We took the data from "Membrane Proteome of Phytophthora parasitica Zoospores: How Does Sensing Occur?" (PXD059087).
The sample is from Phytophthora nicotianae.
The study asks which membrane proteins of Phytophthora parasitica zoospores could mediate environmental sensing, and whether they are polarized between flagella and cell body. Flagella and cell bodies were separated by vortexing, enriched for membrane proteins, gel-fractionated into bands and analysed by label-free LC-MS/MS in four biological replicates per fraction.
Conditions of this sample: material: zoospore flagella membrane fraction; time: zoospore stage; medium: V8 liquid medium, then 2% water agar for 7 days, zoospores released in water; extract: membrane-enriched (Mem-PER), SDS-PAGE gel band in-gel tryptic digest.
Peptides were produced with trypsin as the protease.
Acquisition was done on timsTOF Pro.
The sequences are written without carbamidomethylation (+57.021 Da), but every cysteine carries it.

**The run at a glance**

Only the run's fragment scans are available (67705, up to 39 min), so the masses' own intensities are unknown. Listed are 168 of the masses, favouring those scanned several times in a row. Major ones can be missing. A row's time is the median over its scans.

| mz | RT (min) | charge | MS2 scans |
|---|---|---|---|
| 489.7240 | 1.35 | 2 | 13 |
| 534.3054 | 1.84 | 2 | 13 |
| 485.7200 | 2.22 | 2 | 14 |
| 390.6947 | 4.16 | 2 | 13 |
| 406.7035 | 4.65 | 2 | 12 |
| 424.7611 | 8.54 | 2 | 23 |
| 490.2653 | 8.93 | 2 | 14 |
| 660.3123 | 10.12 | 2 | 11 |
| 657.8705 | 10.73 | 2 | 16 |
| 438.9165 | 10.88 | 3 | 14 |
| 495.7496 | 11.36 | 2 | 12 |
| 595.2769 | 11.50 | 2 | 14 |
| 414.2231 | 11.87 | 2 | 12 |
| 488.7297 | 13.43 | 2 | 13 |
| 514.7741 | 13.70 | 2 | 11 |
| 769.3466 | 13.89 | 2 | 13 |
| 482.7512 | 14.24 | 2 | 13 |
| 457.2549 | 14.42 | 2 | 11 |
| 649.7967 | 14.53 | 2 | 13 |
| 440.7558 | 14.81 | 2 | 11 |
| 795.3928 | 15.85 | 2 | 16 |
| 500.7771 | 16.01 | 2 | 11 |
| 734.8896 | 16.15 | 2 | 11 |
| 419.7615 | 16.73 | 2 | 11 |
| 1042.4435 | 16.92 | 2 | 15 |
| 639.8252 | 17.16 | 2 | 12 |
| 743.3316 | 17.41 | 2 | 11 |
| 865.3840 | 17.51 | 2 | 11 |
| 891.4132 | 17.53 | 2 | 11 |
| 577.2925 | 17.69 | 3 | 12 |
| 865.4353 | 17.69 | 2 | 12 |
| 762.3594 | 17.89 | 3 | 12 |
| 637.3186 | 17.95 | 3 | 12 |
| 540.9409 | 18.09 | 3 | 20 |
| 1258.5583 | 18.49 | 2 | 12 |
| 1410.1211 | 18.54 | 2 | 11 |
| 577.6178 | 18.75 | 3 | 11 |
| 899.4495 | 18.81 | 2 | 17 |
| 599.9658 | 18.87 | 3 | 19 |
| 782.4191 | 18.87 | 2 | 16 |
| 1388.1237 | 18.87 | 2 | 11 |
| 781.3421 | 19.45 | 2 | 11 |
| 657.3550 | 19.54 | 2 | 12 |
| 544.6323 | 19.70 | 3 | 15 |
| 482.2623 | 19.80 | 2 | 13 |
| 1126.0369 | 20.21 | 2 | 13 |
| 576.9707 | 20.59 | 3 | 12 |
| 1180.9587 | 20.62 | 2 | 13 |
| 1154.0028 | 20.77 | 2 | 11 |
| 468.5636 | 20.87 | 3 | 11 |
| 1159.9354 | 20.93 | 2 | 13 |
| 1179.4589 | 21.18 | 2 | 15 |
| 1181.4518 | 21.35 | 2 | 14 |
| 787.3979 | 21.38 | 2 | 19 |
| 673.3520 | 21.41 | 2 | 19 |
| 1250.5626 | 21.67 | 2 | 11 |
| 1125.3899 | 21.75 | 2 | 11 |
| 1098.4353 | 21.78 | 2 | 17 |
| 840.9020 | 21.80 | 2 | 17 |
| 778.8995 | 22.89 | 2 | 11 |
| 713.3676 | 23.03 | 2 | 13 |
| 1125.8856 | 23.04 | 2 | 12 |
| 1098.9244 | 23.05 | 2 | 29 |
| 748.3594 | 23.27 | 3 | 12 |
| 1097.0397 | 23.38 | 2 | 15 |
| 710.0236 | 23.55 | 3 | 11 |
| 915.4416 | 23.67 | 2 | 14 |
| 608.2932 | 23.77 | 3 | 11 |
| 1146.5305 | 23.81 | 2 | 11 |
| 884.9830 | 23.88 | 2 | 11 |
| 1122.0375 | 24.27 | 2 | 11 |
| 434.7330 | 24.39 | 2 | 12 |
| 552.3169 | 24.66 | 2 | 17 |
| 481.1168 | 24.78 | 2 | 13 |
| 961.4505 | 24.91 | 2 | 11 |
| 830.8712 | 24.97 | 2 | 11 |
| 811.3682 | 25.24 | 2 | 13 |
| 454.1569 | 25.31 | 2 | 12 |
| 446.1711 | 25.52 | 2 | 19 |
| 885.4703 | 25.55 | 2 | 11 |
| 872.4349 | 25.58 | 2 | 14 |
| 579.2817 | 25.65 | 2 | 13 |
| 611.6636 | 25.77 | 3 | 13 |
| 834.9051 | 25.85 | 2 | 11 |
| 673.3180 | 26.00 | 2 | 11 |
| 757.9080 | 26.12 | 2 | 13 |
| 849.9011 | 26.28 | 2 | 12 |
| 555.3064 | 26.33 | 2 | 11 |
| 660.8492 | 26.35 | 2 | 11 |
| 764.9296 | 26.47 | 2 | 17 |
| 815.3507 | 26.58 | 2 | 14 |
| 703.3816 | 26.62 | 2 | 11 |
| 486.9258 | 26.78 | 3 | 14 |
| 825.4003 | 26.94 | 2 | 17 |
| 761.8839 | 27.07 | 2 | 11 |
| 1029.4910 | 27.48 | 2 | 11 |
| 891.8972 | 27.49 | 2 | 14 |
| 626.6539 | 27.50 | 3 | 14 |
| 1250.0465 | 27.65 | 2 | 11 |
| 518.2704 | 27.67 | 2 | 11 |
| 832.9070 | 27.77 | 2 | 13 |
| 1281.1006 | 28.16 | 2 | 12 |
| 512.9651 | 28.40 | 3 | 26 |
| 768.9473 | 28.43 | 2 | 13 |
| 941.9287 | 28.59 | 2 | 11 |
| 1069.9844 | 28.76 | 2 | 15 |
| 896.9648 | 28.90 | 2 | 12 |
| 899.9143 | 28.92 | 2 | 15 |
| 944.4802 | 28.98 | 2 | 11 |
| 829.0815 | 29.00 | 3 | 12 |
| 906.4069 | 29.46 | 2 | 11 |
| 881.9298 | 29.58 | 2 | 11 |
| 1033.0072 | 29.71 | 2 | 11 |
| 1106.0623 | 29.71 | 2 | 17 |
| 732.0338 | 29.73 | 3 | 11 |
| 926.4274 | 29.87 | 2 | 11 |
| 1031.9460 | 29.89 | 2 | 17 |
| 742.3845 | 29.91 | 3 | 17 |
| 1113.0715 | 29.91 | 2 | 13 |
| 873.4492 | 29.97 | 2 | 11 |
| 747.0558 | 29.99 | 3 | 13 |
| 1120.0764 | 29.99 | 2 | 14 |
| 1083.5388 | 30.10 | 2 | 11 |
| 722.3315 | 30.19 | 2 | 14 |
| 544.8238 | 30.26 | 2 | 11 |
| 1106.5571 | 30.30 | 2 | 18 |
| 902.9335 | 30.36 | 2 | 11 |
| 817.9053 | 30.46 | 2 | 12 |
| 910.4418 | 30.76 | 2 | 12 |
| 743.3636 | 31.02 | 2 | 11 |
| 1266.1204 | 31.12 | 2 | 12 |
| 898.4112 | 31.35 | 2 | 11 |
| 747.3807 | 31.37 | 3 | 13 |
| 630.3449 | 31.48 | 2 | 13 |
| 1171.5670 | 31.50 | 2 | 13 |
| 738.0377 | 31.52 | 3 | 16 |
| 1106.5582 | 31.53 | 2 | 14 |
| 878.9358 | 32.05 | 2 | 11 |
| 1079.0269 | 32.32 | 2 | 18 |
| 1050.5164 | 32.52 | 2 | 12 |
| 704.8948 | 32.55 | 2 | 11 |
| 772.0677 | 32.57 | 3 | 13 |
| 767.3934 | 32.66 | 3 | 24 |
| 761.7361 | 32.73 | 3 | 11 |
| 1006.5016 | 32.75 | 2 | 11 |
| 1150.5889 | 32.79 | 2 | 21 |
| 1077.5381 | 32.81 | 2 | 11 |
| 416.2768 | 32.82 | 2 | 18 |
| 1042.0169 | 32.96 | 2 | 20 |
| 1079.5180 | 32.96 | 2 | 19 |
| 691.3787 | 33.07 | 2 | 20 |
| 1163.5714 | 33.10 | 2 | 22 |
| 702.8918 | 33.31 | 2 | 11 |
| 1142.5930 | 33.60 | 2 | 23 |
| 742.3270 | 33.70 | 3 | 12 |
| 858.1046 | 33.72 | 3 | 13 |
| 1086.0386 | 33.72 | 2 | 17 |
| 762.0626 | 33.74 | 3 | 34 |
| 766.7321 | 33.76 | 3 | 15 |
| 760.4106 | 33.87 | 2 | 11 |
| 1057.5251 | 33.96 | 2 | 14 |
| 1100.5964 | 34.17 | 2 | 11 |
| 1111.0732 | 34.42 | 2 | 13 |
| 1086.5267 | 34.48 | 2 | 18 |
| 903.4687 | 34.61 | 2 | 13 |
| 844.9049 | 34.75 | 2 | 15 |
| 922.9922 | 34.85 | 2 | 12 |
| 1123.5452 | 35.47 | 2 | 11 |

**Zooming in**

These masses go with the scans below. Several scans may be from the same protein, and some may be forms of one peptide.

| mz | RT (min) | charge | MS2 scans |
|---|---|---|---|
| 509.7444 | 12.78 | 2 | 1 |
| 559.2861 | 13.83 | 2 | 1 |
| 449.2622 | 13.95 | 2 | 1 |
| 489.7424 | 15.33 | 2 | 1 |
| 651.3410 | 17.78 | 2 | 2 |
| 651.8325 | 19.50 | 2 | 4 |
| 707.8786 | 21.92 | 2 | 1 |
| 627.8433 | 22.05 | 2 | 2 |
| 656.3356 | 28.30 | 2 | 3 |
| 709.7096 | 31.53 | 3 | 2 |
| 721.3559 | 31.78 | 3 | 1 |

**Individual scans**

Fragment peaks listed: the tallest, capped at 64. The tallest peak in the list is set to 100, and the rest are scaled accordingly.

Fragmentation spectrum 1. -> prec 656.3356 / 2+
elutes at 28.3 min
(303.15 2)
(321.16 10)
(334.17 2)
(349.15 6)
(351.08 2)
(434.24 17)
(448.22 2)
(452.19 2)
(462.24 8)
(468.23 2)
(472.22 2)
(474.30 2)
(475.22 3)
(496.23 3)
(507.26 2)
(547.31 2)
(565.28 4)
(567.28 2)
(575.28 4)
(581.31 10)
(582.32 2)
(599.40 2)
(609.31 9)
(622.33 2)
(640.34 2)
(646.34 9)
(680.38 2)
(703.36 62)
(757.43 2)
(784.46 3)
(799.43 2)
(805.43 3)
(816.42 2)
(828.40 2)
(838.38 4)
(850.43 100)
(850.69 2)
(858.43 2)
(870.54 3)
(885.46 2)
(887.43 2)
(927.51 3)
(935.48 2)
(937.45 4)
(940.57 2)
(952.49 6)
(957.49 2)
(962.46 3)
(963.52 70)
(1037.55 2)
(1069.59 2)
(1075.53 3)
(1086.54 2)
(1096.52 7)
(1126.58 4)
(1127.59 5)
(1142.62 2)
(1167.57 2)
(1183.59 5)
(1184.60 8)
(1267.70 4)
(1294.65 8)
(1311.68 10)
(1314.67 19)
Identified fragments:
321.16 → a(4)
349.15 → b(4)
434.24 → a(5)
462.24 → b(5)
474.30 → y(4)
581.31 → a(6)
609.31 → b(6)
646.34 → y(6)
703.36 → y(7)
838.38 → b(9)
850.43 → y(8)
937.45 → b(10)
963.52 → y(9)
1126.58 → y(10)
1127.59 → y(10) iso1
1183.59 → y(11)
1184.60 → y(11) iso1
Top candidate: GAGYLFGGDVVEK (confidence 99%)
Protein: Serine/threonine-protein phosphatase (AM587_10015871, W2H2P7)

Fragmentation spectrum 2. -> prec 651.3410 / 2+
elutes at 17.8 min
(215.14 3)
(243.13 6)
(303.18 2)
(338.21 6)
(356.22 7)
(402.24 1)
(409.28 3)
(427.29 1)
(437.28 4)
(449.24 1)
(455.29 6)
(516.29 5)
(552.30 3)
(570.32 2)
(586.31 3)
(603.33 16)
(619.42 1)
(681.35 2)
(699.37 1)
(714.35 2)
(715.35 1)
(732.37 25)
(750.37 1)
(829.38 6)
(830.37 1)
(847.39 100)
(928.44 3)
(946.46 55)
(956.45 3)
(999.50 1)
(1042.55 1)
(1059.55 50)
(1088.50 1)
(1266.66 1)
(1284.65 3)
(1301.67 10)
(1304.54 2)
Identified fragments:
215.14 → a(2)
243.13 → b(2)
303.18 → y(2)
338.21 → b(3)-H2O
356.22 → b(3)
402.24 → y(3)
427.29 → a(4)
437.28 → b(4)-H2O
455.29 → b(4)
516.29 → y(4)
552.30 → b(5)-H2O
570.32 → b(5)
603.33 → y(5)
681.35 → b(6)-H2O
714.35 → y(6)-H2O
732.37 → y(6)
829.38 → y(7)-H2O
830.37 → y(7)-NH3
847.39 → y(7)
928.44 → y(8)-H2O
946.46 → y(8)
999.50 → b(9)
1059.55 → y(9)
1301.67 → p
Top candidate: EILVDESNVQR (confidence 99%)
Protein: Serine/threonine-protein phosphatase (AM587_10015871, W2H2P7)

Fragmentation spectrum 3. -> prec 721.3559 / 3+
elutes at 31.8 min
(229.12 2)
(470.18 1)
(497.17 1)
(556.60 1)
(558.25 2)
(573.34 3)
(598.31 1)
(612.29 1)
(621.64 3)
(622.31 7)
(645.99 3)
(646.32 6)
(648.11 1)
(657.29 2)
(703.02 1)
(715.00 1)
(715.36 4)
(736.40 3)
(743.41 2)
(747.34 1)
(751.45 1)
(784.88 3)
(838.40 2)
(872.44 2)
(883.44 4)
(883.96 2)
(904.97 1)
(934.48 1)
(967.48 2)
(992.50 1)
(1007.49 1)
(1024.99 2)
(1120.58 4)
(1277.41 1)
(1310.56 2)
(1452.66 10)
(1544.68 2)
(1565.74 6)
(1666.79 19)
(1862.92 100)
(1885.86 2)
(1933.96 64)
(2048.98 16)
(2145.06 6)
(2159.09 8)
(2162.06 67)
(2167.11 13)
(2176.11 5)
Identified fragments:
229.12 → b(2)
621.64 → y(16) 3+
715.36 → p-H2O 3+
883.44 → y(15) 2+
967.48 → y(17) 2+
1007.49 → y(8)
1024.99 → y(18) 2+
1120.58 → y(9)
1452.66 → y(12)
1565.74 → y(13)
1666.79 → y(14)
1862.92 → y(16)
1885.86 → b(17)-NH3
1933.96 → y(17)
2048.98 → y(18)
2162.06 → p
Top candidate: IDAPVTICGDIHGQFYDLK (confidence 99%)
Protein: Serine/threonine-protein phosphatase (AM587_10015871, W2H2P7)

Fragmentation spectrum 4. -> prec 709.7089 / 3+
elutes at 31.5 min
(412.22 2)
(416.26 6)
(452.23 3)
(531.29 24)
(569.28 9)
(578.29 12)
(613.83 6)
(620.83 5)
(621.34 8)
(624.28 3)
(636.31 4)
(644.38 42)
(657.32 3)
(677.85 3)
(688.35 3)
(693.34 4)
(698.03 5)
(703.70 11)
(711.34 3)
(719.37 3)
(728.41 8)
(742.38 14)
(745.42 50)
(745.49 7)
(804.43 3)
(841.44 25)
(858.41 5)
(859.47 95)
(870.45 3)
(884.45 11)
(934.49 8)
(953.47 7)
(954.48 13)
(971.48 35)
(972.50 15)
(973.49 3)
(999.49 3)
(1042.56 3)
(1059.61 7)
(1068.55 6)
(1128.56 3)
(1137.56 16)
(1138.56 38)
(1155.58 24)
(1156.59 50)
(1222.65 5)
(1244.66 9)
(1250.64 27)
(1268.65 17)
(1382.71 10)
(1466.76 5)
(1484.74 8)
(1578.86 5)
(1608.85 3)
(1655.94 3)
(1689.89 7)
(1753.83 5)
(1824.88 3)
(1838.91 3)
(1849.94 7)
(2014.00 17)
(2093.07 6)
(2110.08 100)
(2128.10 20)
Identified fragments:
412.22 → int(PSIN)
416.26 → y(3)
531.29 → y(4)
569.28 → b(11)-H2O 2+
578.29 → b(11) 2+
613.83 → y(11)-NH3 2+
644.38 → y(5)
657.32 → b(5)
703.70 → p-H2O 3+
728.41 → y(6)-NH3
742.38 → b(14) 2+
745.42 → y(6)
804.43 → y(15) 2+
841.44 → y(7)-H2O
859.47 → y(7)
884.45 → b(8)
953.47 → b(9)-H2O
971.48 → b(9)
1042.56 → y(9)-NH3
1068.55 → b(10)
1137.56 → b(11)-H2O
1155.58 → b(11)
1250.64 → b(12)-H2O
1268.65 → b(12)
1382.71 → b(13)
1689.89 → y(16)-NH3
1849.94 → y(17)-NH3
2014.00 → y(18)
Top candidate: IFCVHGGLSPSINTLDQIR (confidence 99%)
Protein: Serine/threonine-protein phosphatase (AM587_10015871, W2H2P7)

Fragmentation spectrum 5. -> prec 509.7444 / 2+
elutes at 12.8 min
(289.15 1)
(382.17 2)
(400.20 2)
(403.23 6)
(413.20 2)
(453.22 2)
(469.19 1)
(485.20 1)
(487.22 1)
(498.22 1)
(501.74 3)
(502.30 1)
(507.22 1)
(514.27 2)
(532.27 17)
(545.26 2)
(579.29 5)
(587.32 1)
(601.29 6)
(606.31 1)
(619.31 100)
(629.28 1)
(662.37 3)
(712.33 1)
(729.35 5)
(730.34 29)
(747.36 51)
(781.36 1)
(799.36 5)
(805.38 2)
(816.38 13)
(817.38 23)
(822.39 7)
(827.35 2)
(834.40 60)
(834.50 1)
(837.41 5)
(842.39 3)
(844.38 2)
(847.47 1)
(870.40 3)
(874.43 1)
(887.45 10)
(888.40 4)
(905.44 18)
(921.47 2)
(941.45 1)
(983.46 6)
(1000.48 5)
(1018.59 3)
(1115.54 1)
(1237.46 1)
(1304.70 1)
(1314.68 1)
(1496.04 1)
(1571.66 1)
Identified fragments:
382.17 → b(4)-H2O
403.23 → y(3)
453.22 → y(8) 2+
487.22 → b(5)
532.27 → y(4)
601.29 → y(5)-H2O
619.31 → y(5)
712.33 → b(7)-NH3
729.35 → b(7)
730.34 → y(6)-NH3
747.36 → y(6)
816.38 → y(7)-H2O
817.38 → y(7)-NH3
827.35 → b(8)-NH3
834.40 → y(7)
844.38 → b(8)
888.40 → y(8)-NH3
905.44 → y(8)
Top candidate: [Acetyl]-AASQSELDR (confidence 99%)
Protein: Serine/threonine-protein phosphatase (AM587_10015871, W2H2P7)

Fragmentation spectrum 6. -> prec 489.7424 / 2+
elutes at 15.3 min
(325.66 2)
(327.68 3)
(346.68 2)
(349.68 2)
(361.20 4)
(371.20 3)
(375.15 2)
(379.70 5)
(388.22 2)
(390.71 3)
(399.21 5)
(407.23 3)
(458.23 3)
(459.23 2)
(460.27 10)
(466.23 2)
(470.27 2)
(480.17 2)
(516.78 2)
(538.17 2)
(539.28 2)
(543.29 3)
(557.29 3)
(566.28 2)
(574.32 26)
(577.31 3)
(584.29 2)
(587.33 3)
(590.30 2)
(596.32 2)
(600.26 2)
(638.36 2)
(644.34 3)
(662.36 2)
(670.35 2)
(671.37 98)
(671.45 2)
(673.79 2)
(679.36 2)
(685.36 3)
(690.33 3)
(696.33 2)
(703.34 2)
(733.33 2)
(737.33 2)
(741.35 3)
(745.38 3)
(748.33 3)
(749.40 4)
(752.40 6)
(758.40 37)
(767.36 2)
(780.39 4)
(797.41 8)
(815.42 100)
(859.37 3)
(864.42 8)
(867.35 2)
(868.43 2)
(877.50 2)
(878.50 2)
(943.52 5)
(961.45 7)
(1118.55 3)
Identified fragments:
327.68 → y(5)-NH3 2+
361.20 → y(2)
379.70 → y(6) 2+
399.21 → y(7)-H2O 2+
460.27 → y(3)
557.29 → y(4)-NH3
574.32 → y(4)
671.37 → y(5)
758.40 → y(6)
797.41 → y(7)-H2O
815.42 → y(7)
Top candidate: YGSPNVWR (confidence 99%)
Protein: a variant or close relative of Serine/threonine-protein phosphatase (AM587_10015871, W2H2P7)

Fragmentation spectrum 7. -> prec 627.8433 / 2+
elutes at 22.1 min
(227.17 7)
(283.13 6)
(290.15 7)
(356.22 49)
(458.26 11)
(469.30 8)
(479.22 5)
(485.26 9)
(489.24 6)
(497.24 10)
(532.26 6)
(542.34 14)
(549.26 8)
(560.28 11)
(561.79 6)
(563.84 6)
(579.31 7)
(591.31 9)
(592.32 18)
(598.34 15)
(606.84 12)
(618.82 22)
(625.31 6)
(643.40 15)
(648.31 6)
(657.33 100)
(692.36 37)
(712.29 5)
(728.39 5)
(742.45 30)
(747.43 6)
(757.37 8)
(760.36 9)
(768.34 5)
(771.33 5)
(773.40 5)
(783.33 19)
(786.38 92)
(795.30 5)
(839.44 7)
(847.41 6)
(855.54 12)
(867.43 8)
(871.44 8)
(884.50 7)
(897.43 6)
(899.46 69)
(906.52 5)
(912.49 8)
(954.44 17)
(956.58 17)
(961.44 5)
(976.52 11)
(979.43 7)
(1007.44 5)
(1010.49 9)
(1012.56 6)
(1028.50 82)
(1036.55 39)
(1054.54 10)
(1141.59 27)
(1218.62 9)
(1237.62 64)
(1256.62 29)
Identified fragments:
227.17 → b(2)
356.22 → b(3)
469.30 → b(4)
485.26 → int(LEIE)
489.24 → y(4)
560.28 → y(5)
598.34 → b(5)
657.33 → y(6)
786.38 → y(7)
899.46 → y(8)
1010.49 → y(9)-H2O
1028.50 → y(9)
1141.59 → y(10)
Top candidate: LLEIEPANAER (confidence 99%)
Protein: COP9 signalosome complex subunit 4 (L917_21079, W2JYT7)

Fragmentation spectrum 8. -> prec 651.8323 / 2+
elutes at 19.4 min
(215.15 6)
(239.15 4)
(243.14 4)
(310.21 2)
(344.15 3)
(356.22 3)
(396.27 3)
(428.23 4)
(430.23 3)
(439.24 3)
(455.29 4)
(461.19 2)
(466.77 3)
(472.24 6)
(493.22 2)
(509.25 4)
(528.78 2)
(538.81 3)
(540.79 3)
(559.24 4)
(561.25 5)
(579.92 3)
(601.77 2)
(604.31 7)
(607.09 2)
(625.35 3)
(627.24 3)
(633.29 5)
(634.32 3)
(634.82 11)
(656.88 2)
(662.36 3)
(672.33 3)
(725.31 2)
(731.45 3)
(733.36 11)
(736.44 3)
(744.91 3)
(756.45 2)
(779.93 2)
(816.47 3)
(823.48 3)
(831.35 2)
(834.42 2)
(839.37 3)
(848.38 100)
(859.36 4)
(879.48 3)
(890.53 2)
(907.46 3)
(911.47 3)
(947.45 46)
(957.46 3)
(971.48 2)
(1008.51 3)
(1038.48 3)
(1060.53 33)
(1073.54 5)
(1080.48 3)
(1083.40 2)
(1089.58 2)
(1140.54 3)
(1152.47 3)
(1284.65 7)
Against scan 2, the neutral mass is about 0.98 Da heavier. The peaks in common include scan 2's b(2), b(3) and b(4). Shifted by that mass: that scan's y(5) to 604.31, y(6) to 733.36, y(7) to 848.38, y(8) to 947.45, y(9) to 1060.53.
Identified fragments:
243.14 → b(2)
344.15 → int(VDE)
356.22 → b(3)
455.29 → b(4)
604.31 → y(5)
733.36 → y(6)
831.35 → y(7)-NH3
848.38 → y(7)
947.45 → y(8)
1060.53 → y(9)
Top candidate: EILVDESNVQ[Deamidated]R (confidence 50%); alternatively EILVDESN[Deamidated]VQR (confidence 45%)
Protein: Serine/threonine-protein phosphatase (AM587_10015871, W2H2P7)

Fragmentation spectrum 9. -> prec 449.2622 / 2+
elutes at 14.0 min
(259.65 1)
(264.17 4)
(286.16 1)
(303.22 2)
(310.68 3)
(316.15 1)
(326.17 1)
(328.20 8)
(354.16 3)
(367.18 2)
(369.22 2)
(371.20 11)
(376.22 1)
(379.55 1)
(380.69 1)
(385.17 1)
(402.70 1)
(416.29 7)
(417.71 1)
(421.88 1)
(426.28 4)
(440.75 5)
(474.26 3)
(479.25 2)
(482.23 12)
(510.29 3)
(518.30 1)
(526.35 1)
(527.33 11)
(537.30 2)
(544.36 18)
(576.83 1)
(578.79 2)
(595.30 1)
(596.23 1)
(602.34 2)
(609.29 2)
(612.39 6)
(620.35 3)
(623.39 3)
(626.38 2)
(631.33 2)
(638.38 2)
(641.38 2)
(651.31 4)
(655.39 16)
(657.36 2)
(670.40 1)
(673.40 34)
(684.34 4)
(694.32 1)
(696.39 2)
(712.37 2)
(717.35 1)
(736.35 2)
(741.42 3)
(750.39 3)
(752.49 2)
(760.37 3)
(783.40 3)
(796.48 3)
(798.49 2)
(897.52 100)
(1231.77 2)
Identified fragments:
264.17 → y(4)-NH3 2+
303.22 → y(2)
326.17 → a(3)
328.20 → y(5)-H2O 2+
354.16 → b(3)
416.29 → y(3)
440.75 → p-NH3 2+
482.23 → b(4)
526.35 → y(4)-H2O
527.33 → y(4)-NH3
544.36 → y(4)
595.30 → b(5)
655.39 → y(5)-H2O
673.40 → y(5)
897.52 → p
Top candidate: Q[Ammonia-loss]IEQLKR (confidence 50%)
Protein: Serine/threonine-protein phosphatase (AM587_10015871, W2H2P7), if the peptide is right

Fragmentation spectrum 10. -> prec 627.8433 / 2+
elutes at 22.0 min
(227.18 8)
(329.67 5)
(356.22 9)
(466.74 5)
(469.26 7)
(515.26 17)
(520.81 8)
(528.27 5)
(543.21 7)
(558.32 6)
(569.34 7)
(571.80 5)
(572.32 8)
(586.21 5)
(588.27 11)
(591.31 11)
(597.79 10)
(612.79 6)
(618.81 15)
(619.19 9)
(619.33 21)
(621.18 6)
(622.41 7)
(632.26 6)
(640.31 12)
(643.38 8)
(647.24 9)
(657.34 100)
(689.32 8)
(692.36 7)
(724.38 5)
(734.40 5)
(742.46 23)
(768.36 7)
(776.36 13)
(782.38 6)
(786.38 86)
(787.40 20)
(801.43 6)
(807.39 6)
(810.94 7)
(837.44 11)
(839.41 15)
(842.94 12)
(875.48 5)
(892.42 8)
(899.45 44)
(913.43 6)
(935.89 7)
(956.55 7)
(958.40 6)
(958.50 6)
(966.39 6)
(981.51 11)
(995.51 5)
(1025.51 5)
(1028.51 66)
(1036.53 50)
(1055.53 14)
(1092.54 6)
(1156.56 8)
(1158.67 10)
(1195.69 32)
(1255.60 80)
The same precursor as scan 7 and at about the same time. Shared peaks include scan 7's b(2), b(3), y(6), y(7), y(8) and y(9).
Identified fragments:
227.18 → b(2)
356.22 → b(3)
619.33 → p-NH3 2+
640.31 → y(6)-NH3
657.34 → y(6)
768.36 → y(7)-H2O
786.38 → y(7)
899.45 → y(8)
1028.51 → y(9)
Top candidate: LLEIEPANAER (confidence 90%)
Protein: COP9 signalosome complex subunit 4 (L917_21079, W2JYT7)

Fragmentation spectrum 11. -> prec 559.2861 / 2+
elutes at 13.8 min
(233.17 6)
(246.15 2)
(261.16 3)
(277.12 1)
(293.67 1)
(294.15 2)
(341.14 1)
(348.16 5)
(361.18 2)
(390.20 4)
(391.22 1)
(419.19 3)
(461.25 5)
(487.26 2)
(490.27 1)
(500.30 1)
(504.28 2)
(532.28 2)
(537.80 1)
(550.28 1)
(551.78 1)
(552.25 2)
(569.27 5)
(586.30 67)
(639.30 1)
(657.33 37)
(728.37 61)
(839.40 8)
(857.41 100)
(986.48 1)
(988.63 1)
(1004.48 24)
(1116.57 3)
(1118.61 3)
Identified fragments:
233.17 → a(2)
261.16 → b(2)
341.14 → int(PQD)
348.16 → int(FEA)
361.18 → y(3)
390.20 → b(3)
419.19 → int(FEAA)
461.25 → b(4)
504.28 → a(5)
532.28 → b(5)
550.28 → p-H2O 2+
569.27 → y(5)-NH3
586.30 → y(5)
657.33 → y(6)
728.37 → y(7)
839.40 → y(8)-H2O
857.41 → y(8)
986.48 → y(9)-H2O
1004.48 → y(9)
Top candidate: IFEAAPQDAR (confidence 99%)
Protein: Serine/threonine-protein phosphatase (AM587_10015871, W2H2P7)

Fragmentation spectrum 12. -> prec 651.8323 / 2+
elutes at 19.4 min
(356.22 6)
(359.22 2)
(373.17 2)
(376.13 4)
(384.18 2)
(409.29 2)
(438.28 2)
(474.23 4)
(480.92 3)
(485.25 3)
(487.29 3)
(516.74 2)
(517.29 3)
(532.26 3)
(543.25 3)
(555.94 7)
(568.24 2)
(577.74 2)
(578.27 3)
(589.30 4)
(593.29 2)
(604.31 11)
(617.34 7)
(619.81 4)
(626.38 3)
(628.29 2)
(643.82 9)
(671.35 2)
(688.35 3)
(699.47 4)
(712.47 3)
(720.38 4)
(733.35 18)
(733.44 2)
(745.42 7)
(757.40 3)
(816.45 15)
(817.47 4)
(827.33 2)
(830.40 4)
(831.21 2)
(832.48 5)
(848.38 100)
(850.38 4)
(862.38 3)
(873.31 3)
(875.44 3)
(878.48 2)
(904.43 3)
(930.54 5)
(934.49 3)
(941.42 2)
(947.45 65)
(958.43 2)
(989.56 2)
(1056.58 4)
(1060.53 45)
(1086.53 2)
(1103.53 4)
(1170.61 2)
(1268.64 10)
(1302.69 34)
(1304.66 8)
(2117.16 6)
Compared with scan 2, the neutral mass is about 0.98 Da heavier. The peaks in common include that scan's b(3). Moved by the same mass: scan 2's y(5) to 604.31, y(6) to 733.35, y(7) to 848.38, y(8) to 947.45, y(9) to 1060.53.
Identified fragments:
356.22 → b(3)
474.23 → y(8) 2+
604.31 → y(5)
733.35 → y(6)
848.38 → y(7)
947.45 → y(8)
1060.53 → y(9)
Top candidate: EILVDESNVQ[Deamidated]R (confidence 50%); alternatively EILVDESN[Deamidated]VQR (confidence 45%)
Protein: Serine/threonine-protein phosphatase (AM587_10015871, W2H2P7)

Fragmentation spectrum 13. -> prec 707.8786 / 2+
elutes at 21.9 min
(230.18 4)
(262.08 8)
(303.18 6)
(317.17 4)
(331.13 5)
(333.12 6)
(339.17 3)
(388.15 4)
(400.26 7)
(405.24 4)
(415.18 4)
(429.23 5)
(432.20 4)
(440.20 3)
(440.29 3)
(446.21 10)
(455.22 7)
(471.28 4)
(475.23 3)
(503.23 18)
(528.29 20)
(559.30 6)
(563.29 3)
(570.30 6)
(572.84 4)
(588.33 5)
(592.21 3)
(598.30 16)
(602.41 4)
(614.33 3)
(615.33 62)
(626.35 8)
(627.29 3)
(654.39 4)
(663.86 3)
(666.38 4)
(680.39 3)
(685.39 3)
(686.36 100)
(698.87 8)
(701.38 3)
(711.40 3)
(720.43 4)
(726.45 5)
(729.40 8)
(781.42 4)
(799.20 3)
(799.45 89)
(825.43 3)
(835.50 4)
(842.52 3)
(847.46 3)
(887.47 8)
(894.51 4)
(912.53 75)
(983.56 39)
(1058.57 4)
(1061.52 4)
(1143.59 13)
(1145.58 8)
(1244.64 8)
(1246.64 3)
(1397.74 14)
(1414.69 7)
Identified fragments:
303.18 → y(2)
333.12 → int(TCA)
432.20 → b(4)
446.21 → int(TCAI)
475.23 → a(5)
503.23 → b(5)
528.29 → y(5)
563.29 → y(11)-H2O 2+
598.30 → b(6)-H2O
615.33 → y(6)
686.36 → y(7)
698.87 → p-H2O 2+
729.40 → b(7)
781.42 → y(8)-H2O
799.45 → y(8)
887.47 → b(9)
894.51 → y(9)-H2O
912.53 → y(9)
983.56 → y(10)
1143.59 → y(11)
1244.64 → y(12)
Top candidate: AVTCAILASAGPQR (confidence 99%)
Protein: COP9 signalosome complex subunit 4 (L917_21079, W2JYT7)

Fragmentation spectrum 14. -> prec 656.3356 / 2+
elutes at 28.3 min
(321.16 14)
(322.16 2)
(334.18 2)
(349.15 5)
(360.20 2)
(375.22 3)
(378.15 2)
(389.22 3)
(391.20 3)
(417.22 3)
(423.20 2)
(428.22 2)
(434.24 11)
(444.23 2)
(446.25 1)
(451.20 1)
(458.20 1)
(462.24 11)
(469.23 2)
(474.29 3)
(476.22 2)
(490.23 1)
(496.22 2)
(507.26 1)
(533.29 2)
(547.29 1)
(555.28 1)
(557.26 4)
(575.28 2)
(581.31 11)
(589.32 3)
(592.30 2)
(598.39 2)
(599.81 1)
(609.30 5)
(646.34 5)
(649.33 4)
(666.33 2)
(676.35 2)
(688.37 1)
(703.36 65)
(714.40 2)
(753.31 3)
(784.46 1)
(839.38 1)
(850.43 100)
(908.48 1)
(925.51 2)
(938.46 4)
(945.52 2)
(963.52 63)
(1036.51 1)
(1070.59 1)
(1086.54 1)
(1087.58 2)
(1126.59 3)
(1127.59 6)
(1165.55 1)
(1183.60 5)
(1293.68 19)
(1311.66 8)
The same precursor as scan 1 and at about the same time. Recurring here: scan 1's b(6), y(4), y(6), y(7), y(8), y(9), y(10) and y(11).
Identified fragments:
334.18 → int(GYL)
349.15 → b(4)
375.22 → y(3)
434.24 → a(5)
444.23 → b(5)-H2O
462.24 → b(5)
474.29 → y(4)
555.28 → y(10)-NH3 2+
581.31 → a(6)
589.32 → y(5)
592.30 → y(11) 2+
609.30 → b(6)
646.34 → y(6)
666.33 → b(7)
703.36 → y(7)
850.43 → y(8)
963.52 → y(9)
1036.51 → b(11)
1126.59 → y(10)
1165.55 → b(12)
1183.60 → y(11)
1311.66 → p
Top candidate: GAGYLFGGDVVEK (confidence 99%)
Protein: Serine/threonine-protein phosphatase (AM587_10015871, W2H2P7)

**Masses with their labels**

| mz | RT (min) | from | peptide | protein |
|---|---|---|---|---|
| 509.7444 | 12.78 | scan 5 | [Acetyl]-AASQSELDR | Serine/threonine-protein phosphatase (W2H2P7) |
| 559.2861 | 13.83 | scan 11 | IFEAAPQDAR | Serine/threonine-protein phosphatase (W2H2P7) |
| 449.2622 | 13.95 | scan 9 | Q[Ammonia-loss]IEQLKR (only a guess) | Serine/threonine-protein phosphatase (W2H2P7), if the peptide is right |
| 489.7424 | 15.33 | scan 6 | YGSPNVWR | a variant or close relative of Serine/threonine-protein phosphatase (W2H2P7) |
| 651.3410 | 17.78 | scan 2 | EILVDESNVQR | Serine/threonine-protein phosphatase (W2H2P7) |
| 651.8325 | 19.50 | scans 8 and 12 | EILVDESNVQ[Deamidated]R (site uncertain) | Serine/threonine-protein phosphatase (W2H2P7) |
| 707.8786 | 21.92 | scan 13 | AVTCAILASAGPQR | COP9 signalosome complex subunit 4 (W2JYT7) |
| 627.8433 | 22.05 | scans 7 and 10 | LLEIEPANAER | COP9 signalosome complex subunit 4 (W2JYT7) |
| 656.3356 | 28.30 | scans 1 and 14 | GAGYLFGGDVVEK | Serine/threonine-protein phosphatase (W2H2P7) |
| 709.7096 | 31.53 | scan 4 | IFCVHGGLSPSINTLDQIR | Serine/threonine-protein phosphatase (W2H2P7) |
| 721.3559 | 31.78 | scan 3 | IDAPVTICGDIHGQFYDLK | Serine/threonine-protein phosphatase (W2H2P7) |

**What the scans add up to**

- Scans 1, 2, 3, 4, 5, 6, 8, 11, 12 and 14: 7 peptides of Serine/threonine-protein phosphatase (AM587_10015871, W2H2P7) or of its close relatives. Scan 9 may belong here too.
- Scans 7, 10 and 13: 2 peptides of COP9 signalosome complex subunit 4 (L917_21079, W2JYT7). These scans cover residues 227-240 and 325-335 of its 408 residues.